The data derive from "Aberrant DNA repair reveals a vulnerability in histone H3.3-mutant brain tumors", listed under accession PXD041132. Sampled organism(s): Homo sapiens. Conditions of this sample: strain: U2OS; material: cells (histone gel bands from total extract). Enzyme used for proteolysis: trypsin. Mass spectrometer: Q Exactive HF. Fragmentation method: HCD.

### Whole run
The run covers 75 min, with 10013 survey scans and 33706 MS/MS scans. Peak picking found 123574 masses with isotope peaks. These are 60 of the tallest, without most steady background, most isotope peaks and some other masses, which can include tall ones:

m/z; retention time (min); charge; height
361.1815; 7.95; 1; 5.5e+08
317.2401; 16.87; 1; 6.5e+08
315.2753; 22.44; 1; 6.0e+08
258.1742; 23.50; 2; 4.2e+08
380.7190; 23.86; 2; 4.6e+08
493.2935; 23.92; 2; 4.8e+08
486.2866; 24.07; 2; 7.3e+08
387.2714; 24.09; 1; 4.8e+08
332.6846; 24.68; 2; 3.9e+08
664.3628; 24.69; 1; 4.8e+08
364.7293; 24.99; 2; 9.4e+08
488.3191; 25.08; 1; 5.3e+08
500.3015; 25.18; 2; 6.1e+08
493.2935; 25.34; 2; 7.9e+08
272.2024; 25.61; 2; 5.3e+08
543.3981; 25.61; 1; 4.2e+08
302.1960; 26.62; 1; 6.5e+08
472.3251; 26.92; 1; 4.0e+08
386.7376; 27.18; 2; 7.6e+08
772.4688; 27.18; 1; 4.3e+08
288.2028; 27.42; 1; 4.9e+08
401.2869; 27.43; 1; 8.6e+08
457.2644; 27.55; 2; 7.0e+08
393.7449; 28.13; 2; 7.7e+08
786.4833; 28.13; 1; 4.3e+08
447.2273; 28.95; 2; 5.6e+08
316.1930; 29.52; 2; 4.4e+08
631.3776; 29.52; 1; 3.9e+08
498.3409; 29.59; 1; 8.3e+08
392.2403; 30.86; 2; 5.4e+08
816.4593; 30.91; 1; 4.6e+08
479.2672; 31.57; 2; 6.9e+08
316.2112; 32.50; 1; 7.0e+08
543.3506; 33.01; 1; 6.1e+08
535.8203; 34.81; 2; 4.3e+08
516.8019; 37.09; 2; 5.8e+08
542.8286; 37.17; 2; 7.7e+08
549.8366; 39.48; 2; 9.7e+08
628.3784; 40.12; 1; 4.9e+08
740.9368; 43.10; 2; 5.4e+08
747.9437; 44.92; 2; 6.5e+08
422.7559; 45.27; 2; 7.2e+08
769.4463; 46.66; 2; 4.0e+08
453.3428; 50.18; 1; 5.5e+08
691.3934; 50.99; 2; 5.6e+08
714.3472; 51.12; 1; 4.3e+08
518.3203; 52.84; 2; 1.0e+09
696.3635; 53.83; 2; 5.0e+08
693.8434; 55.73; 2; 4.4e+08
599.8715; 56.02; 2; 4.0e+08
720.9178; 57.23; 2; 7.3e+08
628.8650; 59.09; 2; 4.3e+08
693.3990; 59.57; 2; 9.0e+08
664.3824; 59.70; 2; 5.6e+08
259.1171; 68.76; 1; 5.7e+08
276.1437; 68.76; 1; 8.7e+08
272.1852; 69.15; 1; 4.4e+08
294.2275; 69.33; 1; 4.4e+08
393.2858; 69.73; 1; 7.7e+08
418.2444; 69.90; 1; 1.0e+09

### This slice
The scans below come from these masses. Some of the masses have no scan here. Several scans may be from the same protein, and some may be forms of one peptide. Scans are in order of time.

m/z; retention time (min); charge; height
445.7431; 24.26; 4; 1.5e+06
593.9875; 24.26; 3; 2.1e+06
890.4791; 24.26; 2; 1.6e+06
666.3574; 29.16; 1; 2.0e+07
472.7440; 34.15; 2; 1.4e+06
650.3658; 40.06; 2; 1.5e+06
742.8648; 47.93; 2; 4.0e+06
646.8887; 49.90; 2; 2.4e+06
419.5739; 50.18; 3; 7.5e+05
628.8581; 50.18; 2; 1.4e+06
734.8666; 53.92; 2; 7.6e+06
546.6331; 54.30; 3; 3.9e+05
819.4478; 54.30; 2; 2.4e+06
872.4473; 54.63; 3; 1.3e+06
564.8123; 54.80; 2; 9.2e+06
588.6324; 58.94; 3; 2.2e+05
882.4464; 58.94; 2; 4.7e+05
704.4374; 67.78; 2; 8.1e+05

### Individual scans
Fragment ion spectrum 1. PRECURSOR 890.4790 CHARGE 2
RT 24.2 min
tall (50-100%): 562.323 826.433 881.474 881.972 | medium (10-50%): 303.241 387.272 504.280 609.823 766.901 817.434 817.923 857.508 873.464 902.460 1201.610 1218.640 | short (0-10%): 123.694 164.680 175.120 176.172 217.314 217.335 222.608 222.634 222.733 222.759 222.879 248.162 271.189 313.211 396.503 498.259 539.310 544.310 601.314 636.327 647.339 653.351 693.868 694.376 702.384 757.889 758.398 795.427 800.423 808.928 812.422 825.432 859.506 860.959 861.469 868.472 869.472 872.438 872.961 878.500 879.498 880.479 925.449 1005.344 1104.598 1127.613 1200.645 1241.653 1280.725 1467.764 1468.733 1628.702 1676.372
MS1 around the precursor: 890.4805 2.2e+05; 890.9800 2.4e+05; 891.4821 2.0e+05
Leading candidate: RRPENPKPQDGKETK (secure)
Annotated peaks:
m/z 248.162: y2
m/z 313.211: b2
m/z 539.310: b4
m/z 544.310: y5-H2O
m/z 562.323: y5
m/z 601.314: b10-NH3 2+
m/z 609.823: b10 2+
m/z 636.327: b5-NH3
m/z 653.351: b5
m/z 693.868: b12-NH3 2+
m/z 694.376: b12-NH3 2+ isotope
m/z 702.384: b12 2+
m/z 758.398: b13-NH3 2+
m/z 766.901: b13 2+
m/z 812.422: y14 2+
m/z 817.434: b14 2+
m/z 861.469: b7-NH3
m/z 878.500: b7
m/z 881.474: p-H2O 2+
m/z 881.972: p-NH3 2+
m/z 902.460: y8
m/z 1127.613: y10
m/z 1201.610: b10-NH3
m/z 1218.640: b10
m/z 1241.653: y11
m/z 1467.764: y13

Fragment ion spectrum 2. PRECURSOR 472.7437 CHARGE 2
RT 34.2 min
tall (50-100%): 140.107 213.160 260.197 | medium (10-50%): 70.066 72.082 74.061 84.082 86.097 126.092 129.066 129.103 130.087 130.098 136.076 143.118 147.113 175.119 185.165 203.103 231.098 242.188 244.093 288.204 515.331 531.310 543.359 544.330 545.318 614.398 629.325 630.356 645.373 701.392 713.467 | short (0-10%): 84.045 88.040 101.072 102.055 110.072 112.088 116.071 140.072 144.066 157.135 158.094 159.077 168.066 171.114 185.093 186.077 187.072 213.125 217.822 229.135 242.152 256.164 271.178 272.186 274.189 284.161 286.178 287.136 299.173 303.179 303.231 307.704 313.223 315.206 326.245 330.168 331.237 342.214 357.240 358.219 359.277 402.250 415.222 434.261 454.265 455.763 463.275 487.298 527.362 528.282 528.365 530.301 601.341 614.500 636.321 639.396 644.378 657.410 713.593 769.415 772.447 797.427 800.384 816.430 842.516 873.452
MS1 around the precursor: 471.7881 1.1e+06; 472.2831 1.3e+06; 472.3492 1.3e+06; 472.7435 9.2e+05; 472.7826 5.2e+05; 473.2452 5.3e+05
Leading candidate: AGDADLQVR (secure)
Annotated peaks:
m/z 72.082: immonium V
m/z 84.045: immonium Q-NH3
m/z 86.097: immonium L/I
m/z 88.040: immonium D
m/z 101.072: a2
m/z 112.088: immonium R-NH3
m/z 129.066: b2
m/z 158.094: y1-NH3
m/z 175.119: y1
m/z 244.093: b3
m/z 274.189: y2
m/z 402.250: y3
m/z 515.331: y4
m/z 630.356: y5
m/z 701.392: y6
m/z 816.430: y7
m/z 873.452: y8

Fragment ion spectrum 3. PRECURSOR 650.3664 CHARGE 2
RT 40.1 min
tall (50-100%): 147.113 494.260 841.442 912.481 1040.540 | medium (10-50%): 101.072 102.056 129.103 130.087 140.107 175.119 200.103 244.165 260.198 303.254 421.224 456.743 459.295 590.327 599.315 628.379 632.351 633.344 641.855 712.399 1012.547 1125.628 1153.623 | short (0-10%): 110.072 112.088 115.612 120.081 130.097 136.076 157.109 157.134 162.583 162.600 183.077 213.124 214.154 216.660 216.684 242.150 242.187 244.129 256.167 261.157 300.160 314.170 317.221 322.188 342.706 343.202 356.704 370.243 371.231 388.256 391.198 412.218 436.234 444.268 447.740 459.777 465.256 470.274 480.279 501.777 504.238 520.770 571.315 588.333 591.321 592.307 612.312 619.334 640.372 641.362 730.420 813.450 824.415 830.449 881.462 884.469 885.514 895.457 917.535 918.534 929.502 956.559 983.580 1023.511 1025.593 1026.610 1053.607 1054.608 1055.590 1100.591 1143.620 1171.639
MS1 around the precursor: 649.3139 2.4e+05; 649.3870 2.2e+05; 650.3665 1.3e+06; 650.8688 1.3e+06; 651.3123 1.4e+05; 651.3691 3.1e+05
Leading candidate: RK(+56.03)EEIEAQIK (probable)
Annotated peaks:
m/z 101.072: immonium Q
m/z 102.056: immonium E
m/z 112.088: immonium R-NH3
m/z 129.103: y1-H2O
m/z 130.087: y1-NH3
m/z 147.113: y1
m/z 200.103: int. AQ
m/z 214.154: int. QI-CO
m/z 242.150: int. QI
m/z 242.187: y2-H2O
m/z 260.198: y2
m/z 314.170: int. K(+56.03)E
m/z 356.704: b5 2+
m/z 370.243: y3-H2O
m/z 371.231: y3-NH3
m/z 388.256: y3
m/z 412.218: b6-H2O 2+
m/z 421.224: b6 2+
m/z 447.740: b7-H2O 2+
m/z 456.743: b7 2+
m/z 459.295: y4
m/z 470.274: b3
m/z 520.770: b8 2+
m/z 571.315: y5-NH3
m/z 588.333: y5
m/z 599.315: b4
m/z 641.362: p-H2O 2+
m/z 641.855: p-NH3 2+
m/z 712.399: b5
m/z 813.450: a6
m/z 824.415: b6-NH3
m/z 841.442: b6
m/z 895.457: b7-NH3
m/z 912.481: b7
m/z 1012.547: a8
m/z 1023.511: b8-NH3
m/z 1040.540: b8
m/z 1125.628: a9
m/z 1143.620: y9
m/z 1153.623: b9

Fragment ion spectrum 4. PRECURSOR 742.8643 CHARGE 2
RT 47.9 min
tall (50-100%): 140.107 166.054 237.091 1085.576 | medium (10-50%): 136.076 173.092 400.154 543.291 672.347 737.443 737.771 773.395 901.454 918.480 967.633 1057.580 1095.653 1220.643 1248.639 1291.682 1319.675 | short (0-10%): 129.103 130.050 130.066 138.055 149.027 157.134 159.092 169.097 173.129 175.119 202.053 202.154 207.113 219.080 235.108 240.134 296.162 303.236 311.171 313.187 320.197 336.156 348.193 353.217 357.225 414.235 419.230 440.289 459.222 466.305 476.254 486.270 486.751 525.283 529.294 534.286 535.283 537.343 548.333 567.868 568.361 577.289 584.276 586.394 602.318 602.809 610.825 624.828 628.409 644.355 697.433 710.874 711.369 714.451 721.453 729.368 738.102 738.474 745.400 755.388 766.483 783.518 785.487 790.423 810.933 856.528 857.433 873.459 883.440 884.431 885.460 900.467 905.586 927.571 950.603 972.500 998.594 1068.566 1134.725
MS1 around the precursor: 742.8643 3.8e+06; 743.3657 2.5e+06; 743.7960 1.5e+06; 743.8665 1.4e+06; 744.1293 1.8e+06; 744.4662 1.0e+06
Leading candidate: ISREWTQK(+56.03)YAM(+15.99) (probable)
Annotated peaks:
m/z 136.076: immonium Y
m/z 159.092: immonium W
m/z 166.054: y1
m/z 173.092: y2-CH4SO
m/z 173.129: a2
m/z 207.113: int. YA-CO
m/z 219.080: y2-H2O
m/z 235.108: int. YA
m/z 237.091: y2
m/z 313.187: int. QK(+56.03)
m/z 320.197: int. K(+56.03)Y-CO
m/z 336.156: y3-CH4SO
m/z 348.193: int. K(+56.03)Y
m/z 357.225: b3
m/z 400.154: y3
m/z 414.235: int. TQK(+56.03)
m/z 419.230: int. K(+56.03)YA
m/z 476.254: int. QK(+56.03)Y
m/z 486.270: b4
m/z 534.286: b8-H2O 2+
m/z 543.291: b8 2+
m/z 584.276: y4
m/z 624.828: b9 2+
m/z 644.355: a5
m/z 672.347: b5
m/z 745.400: a6
m/z 755.388: b6-H2O
m/z 773.395: b6
m/z 873.459: a7
m/z 883.440: b7-H2O
m/z 884.431: b7-NH3
m/z 901.454: b7
m/z 1057.580: a8
m/z 1085.576: b8
m/z 1220.643: a9
m/z 1248.639: b9
m/z 1291.682: a10
m/z 1319.675: b10

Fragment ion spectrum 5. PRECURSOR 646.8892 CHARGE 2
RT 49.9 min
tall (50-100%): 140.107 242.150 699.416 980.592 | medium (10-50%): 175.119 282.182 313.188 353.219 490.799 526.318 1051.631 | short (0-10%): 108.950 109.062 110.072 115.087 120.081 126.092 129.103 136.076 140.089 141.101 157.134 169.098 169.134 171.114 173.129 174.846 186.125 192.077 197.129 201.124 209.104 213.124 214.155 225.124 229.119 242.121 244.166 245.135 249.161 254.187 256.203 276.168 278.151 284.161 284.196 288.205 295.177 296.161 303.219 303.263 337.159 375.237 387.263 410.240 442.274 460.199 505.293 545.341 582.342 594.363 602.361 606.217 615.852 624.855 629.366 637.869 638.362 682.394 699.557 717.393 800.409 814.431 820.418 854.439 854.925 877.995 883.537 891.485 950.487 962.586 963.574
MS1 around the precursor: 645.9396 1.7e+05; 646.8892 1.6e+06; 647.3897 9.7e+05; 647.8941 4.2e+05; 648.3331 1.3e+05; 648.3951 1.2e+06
Leading candidate: GK(+56.03)APK(+56.03)PGGLSLR (probable)
Annotated peaks:
m/z 141.101: int. AP-CO
m/z 169.098: int. AP
m/z 171.114: int. GL
m/z 173.129: int. LS-CO
m/z 175.119: y1
m/z 201.124: int. LS
m/z 214.155: a2
m/z 225.124: b2-NH3
m/z 242.150: b2
m/z 254.187: int. PK(+56.03)-CO
m/z 282.182: int. PK(+56.03)
m/z 288.205: y2
m/z 295.177: b3-H2O
m/z 296.161: b3-NH3
m/z 313.188: b3
m/z 353.219: int. K(+56.03)AP
m/z 375.237: y3
m/z 410.240: b4
m/z 442.274: y8 2+
m/z 490.799: y9 2+
m/z 526.318: y10 2+
m/z 545.341: y5
m/z 594.363: b5
m/z 602.361: y6
m/z 682.394: y7-NH3
m/z 699.416: y7
m/z 883.537: y8
m/z 962.586: y9-H2O
m/z 980.592: y9
m/z 1051.631: y10

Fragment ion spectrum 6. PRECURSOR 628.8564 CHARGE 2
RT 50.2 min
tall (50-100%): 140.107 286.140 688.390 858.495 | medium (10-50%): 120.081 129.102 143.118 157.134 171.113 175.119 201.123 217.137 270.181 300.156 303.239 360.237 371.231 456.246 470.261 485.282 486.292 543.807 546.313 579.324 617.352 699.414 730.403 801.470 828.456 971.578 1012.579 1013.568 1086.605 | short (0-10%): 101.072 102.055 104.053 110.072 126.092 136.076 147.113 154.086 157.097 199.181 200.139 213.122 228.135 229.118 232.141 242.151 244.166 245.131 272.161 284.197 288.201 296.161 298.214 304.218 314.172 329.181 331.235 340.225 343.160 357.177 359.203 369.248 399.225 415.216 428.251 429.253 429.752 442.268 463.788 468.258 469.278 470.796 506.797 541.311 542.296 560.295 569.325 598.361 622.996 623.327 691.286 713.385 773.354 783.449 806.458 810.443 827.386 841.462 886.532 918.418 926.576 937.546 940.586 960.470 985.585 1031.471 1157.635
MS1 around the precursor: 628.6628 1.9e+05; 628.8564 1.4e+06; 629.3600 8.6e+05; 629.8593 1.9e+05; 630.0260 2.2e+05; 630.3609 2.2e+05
Leading candidate: VADIGLAAWGRK (secure)
Annotated peaks:
m/z 129.102: y1-H2O
m/z 143.118: a2
m/z 147.113: y1
m/z 171.113: b2
m/z 201.123: int. DI-CO
m/z 229.118: int. DI
m/z 242.151: int. GLA
m/z 284.197: int. IGL
m/z 286.140: b3
m/z 300.156: int. ADI
m/z 357.177: int. ADIG
m/z 360.237: y3
m/z 371.231: a4
m/z 399.225: b4
m/z 428.251: a5
m/z 429.752: y8 2+
m/z 456.246: b5
m/z 486.292: y9 2+
m/z 543.807: y10 2+
m/z 546.313: y4
m/z 569.325: b6
m/z 579.324: y11 2+
m/z 617.352: y5
m/z 688.390: y6
m/z 801.470: y7
m/z 841.462: y8-NH3
m/z 858.495: y8
m/z 971.578: y9
m/z 1086.605: y10
m/z 1157.635: y11

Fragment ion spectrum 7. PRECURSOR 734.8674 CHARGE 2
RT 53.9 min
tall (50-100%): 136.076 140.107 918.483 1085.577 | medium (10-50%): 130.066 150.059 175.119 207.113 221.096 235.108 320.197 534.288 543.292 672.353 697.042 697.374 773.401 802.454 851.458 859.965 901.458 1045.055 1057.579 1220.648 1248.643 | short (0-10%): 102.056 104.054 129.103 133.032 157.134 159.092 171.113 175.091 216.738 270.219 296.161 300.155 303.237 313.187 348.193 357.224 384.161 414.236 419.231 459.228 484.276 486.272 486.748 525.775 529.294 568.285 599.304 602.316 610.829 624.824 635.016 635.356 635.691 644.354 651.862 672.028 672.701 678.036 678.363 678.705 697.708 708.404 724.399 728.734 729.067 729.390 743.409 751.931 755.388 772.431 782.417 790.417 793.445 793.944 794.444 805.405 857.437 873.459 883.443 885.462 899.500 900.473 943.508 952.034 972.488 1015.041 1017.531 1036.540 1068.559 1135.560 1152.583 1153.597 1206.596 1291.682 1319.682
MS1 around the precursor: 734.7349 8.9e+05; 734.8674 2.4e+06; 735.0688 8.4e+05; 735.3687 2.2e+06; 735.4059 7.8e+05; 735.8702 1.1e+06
Relative to scan 4, the neutral mass is about 15.99 Da lighter. The peaks in common include that scan's b5, b6, b7, b8, b8 2+, b9, b9 2+ and b10. Shifted by that mass: scan 4's y1 to 150.059, y2 to 221.096, y3 to 384.161, y4 to 568.285.
Leading candidate: ISREWTQK(+56.03)YAM (probable)
Annotated peaks:
m/z 102.056: immonium E
m/z 104.054: immonium M
m/z 136.076: immonium Y
m/z 150.059: y1
m/z 159.092: immonium W
m/z 221.096: y2
m/z 357.224: b3
m/z 384.161: y3
m/z 414.236: int. TQK(+56.03)
m/z 419.231: int. K(+56.03)YA
m/z 486.272: b4
m/z 534.288: b8-H2O 2+
m/z 543.292: b8 2+
m/z 568.285: y4
m/z 624.824: b9 2+
m/z 644.354: a5
m/z 672.353: b5
m/z 755.388: b6-H2O
m/z 773.401: b6
m/z 873.459: a7
m/z 883.443: b7-H2O
m/z 901.458: b7
m/z 1057.579: a8
m/z 1068.559: b8-NH3
m/z 1085.577: b8
m/z 1220.648: a9
m/z 1248.643: b9
m/z 1291.682: a10
m/z 1319.682: b10

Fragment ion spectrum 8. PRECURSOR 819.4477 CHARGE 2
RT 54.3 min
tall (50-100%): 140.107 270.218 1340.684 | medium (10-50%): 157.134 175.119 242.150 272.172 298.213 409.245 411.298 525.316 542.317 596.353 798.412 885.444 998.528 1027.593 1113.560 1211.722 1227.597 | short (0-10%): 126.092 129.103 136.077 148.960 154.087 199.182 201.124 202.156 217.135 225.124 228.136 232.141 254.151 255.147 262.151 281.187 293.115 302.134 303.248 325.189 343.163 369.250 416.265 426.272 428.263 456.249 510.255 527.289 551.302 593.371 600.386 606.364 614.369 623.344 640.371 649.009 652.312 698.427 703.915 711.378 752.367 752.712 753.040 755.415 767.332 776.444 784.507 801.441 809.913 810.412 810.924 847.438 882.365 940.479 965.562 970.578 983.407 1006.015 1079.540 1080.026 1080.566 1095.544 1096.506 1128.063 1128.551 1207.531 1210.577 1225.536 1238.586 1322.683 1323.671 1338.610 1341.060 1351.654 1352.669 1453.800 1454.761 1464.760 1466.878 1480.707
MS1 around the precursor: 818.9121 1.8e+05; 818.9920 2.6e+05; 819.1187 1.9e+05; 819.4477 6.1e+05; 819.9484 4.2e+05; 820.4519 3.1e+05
Leading candidate: K(+56.03)ILNDLSSDAPGVPR (probable)
Annotated peaks:
m/z 157.134: a1
m/z 175.119: y1
m/z 201.124: int. LS
m/z 228.136: int. LN
m/z 254.151: int. PGV
m/z 255.147: y2-NH3
m/z 270.218: a2
m/z 272.172: y2
m/z 281.187: b2-NH3
m/z 298.213: b2
m/z 325.189: int. APGV
m/z 343.163: int. LND
m/z 411.298: b3
m/z 428.263: y4
m/z 456.249: int. ILND
m/z 525.316: y5
m/z 596.353: y6
m/z 623.344: b5-NH3
m/z 640.371: b5
m/z 711.378: y7
m/z 798.412: y8
m/z 885.444: y9
m/z 998.528: y10
m/z 1095.544: y11-H2O
m/z 1210.577: y12-NH3
m/z 1227.597: y12
m/z 1322.683: y13-H2O
m/z 1340.684: y13

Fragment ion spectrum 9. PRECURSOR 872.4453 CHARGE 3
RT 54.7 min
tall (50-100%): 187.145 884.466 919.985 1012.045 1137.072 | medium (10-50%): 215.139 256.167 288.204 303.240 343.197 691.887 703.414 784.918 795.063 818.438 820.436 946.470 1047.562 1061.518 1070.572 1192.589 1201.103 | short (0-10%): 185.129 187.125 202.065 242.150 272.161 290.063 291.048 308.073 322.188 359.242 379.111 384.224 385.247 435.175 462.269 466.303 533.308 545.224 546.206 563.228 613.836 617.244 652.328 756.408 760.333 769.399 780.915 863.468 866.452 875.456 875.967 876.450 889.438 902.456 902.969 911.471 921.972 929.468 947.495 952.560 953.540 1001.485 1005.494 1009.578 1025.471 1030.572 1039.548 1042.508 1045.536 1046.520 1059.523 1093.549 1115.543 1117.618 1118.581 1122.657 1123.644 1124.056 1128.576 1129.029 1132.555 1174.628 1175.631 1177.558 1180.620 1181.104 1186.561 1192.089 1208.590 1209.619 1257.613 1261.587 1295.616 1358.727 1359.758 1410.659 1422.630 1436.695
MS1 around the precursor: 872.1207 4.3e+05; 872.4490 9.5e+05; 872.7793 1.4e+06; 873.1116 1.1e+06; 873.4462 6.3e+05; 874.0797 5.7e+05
Leading candidate: LAALQ(+0.98)GRLEGLGSSEADQDGLASTVR (uncertain); else LAALQGRLEGLGSSEADQDGLASTVR picked at isotope +1 (uncertain)
A deamidated peptide is hard to tell from a heavier isotope of the unmodified one.
Annotated peaks, taking the likeliest candidate:
m/z 185.129: b2
m/z 256.167: b3
m/z 343.197: y7-H2O 2+
m/z 462.269: y4
m/z 533.308: y5
m/z 703.414: y7
m/z 769.399: b16-NH3 2+
m/z 818.438: y8
m/z 866.452: p-H2O 3+
m/z 929.468: y9-NH3
m/z 953.540: b9
m/z 1059.523: y21 2+
m/z 1061.518: y10
m/z 1115.543: y11-NH3
m/z 1123.644: b11
m/z 1124.056: y22 2+
m/z 1132.555: y11
m/z 1261.587: y12

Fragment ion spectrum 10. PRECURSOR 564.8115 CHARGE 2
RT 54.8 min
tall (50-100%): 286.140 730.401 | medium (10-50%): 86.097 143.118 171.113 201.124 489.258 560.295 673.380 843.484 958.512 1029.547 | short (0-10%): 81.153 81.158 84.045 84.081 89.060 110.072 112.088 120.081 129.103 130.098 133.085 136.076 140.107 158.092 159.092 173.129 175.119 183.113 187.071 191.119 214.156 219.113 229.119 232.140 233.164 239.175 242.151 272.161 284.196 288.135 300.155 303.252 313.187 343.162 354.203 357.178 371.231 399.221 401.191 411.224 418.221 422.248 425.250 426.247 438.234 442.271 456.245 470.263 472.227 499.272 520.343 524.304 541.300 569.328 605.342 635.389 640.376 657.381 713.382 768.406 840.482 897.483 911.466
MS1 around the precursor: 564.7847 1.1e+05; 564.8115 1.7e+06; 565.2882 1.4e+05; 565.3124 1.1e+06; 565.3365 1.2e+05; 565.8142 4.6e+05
Compared with scan 6, the neutral mass is about 128.09 Da lighter. Recurring here: that scan's b2, b3, b4, b5 and b6. Shifted by that mass: that scan's y3 to 232.140 (y2 here), y4 to 418.221 (y3 here), y5 to 489.258 (y4 here), y6 to 560.295 (y5 here), y7 to 673.380 (y6 here).
Leading candidate: VADIGLAAWGR (secure)
Annotated peaks:
m/z 86.097: immonium L/I
m/z 112.088: immonium R-NH3
m/z 143.118: a2
m/z 158.092: y1-NH3
m/z 159.092: immonium W
m/z 171.113: b2
m/z 175.119: y1
m/z 187.071: int. AD
m/z 201.124: int. DI-CO
m/z 229.119: int. DI
m/z 232.140: y2
m/z 242.151: int. GLA
m/z 284.196: int. IGL
m/z 286.140: b3
m/z 300.155: int. ADI
m/z 313.187: int. GLAA
m/z 357.178: int. ADIG
m/z 371.231: a4
m/z 399.221: b4
m/z 401.191: y3-NH3
m/z 418.221: y3
m/z 422.248: y8 2+
m/z 438.234: b5-H2O
m/z 456.245: b5
m/z 472.227: y4-NH3
m/z 489.258: y4
m/z 560.295: y5
m/z 569.328: b6
m/z 673.380: y6
m/z 730.401: y7
m/z 843.484: y8
m/z 897.483: b9
m/z 958.512: y9
m/z 1029.547: y10

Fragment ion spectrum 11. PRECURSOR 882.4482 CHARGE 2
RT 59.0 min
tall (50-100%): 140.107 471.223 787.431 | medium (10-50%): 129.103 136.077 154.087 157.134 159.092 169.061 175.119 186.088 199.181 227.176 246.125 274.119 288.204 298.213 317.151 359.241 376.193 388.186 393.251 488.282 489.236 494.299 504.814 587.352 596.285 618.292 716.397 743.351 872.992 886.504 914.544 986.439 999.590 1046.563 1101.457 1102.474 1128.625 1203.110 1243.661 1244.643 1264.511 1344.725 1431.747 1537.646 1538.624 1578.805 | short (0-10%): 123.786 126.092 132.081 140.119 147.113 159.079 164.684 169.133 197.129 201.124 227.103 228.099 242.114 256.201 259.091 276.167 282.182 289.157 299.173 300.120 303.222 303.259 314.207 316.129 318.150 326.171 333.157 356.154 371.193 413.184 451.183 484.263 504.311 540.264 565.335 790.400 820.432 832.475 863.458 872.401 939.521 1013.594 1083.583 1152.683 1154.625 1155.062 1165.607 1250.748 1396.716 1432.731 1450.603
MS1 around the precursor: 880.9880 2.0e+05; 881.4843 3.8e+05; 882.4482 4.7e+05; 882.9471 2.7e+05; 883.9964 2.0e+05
Leading candidate: GQFSTDELVAEVEK(+56.03)R (probable)
Annotated peaks:
m/z 169.061: b2-NH3
m/z 175.119: y1
m/z 186.088: b2
m/z 316.129: b3-NH3
m/z 333.157: b3
m/z 359.241: y2
m/z 451.183: int. FSTD
m/z 488.282: y3
m/z 587.352: y4
m/z 716.397: y5
m/z 787.431: y6
m/z 886.504: y7
m/z 999.590: y8
m/z 1128.625: y9
m/z 1243.661: y10
m/z 1344.725: y11
m/z 1431.747: y12
m/z 1578.805: y13

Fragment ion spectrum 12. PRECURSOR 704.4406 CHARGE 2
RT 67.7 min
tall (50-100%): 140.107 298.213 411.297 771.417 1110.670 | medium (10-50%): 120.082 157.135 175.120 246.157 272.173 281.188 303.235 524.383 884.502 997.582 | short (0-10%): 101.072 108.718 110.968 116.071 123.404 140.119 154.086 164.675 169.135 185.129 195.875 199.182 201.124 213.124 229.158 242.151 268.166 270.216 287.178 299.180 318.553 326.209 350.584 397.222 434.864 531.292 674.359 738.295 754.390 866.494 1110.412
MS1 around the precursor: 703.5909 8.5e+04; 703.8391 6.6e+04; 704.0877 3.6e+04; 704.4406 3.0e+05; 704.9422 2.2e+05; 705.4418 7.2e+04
Leading candidate: LK(+56.03)LLLPWLEAR (probable)
Annotated peaks:
m/z 175.120: y1
m/z 246.157: y2
m/z 270.216: a2
m/z 281.188: b2-NH3
m/z 298.213: b2
m/z 397.222: int. LPW
m/z 411.297: b3
m/z 524.383: b4
m/z 674.359: y5
m/z 754.390: y6-NH3
m/z 771.417: y6
m/z 866.494: y7-H2O
m/z 884.502: y7
m/z 997.582: y8
m/z 1110.670: y9

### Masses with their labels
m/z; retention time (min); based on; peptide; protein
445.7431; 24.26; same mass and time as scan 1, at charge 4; RRPENPKPQDGKETK; YBX1
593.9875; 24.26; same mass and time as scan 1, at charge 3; RRPENPKPQDGKETK; YBX1
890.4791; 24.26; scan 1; RRPENPKPQDGKETK; YBX1
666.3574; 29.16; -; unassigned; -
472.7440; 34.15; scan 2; AGDADLQVR; CHST14
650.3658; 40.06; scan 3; RK(+56.03)EEIEAQIK; PSMD9
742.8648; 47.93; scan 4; ISREWTQK(+56.03)YAM(+15.99); UBE2D3
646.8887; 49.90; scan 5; GK(+56.03)APK(+56.03)PGGLSLR; CHST14
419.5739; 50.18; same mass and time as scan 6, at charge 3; VADIGLAAWGRK; AHCY
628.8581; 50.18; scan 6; VADIGLAAWGRK; AHCY
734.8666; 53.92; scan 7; ISREWTQK(+56.03)YAM; UBE2D3
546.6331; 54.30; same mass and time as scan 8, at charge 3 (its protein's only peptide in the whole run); K(+56.03)ILNDLSSDAPGVPR; CREB1 (rests on one peptide)
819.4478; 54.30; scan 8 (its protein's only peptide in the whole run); K(+56.03)ILNDLSSDAPGVPR; CREB1 (rests on one peptide)
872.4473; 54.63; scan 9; LAALQ(+0.98)GRLEGLGSSEADQDGLASTVR (only a guess); CKAP4, if the peptide is right
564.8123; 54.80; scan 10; VADIGLAAWGR; AHCY
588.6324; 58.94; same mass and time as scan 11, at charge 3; GQFSTDELVAEVEK(+56.03)R; CLTC (or a close relative)
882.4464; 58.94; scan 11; GQFSTDELVAEVEK(+56.03)R; CLTC (or a close relative)
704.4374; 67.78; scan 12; LK(+56.03)LLLPWLEAR; CLTC

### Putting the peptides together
- Scans 2 and 5: 2 peptides of Carbohydrate sulfotransferase 14 (CHST14, Q8NCH0). These scans cover residues 85-105 of its 376 residues.
- Scans 6 and 10: 2 peptides of Adenosylhomocysteinase (AHCY, P23526). These scans cover residues 9-20 of its 432 residues.
- Scans 11 and 12: 2 peptides of Clathrin heavy chain 1 (CLTC, Q00610). These scans cover residues 838-852 and 855-865 of its 1675 residues. 1 of the peptides could also come from a close relative.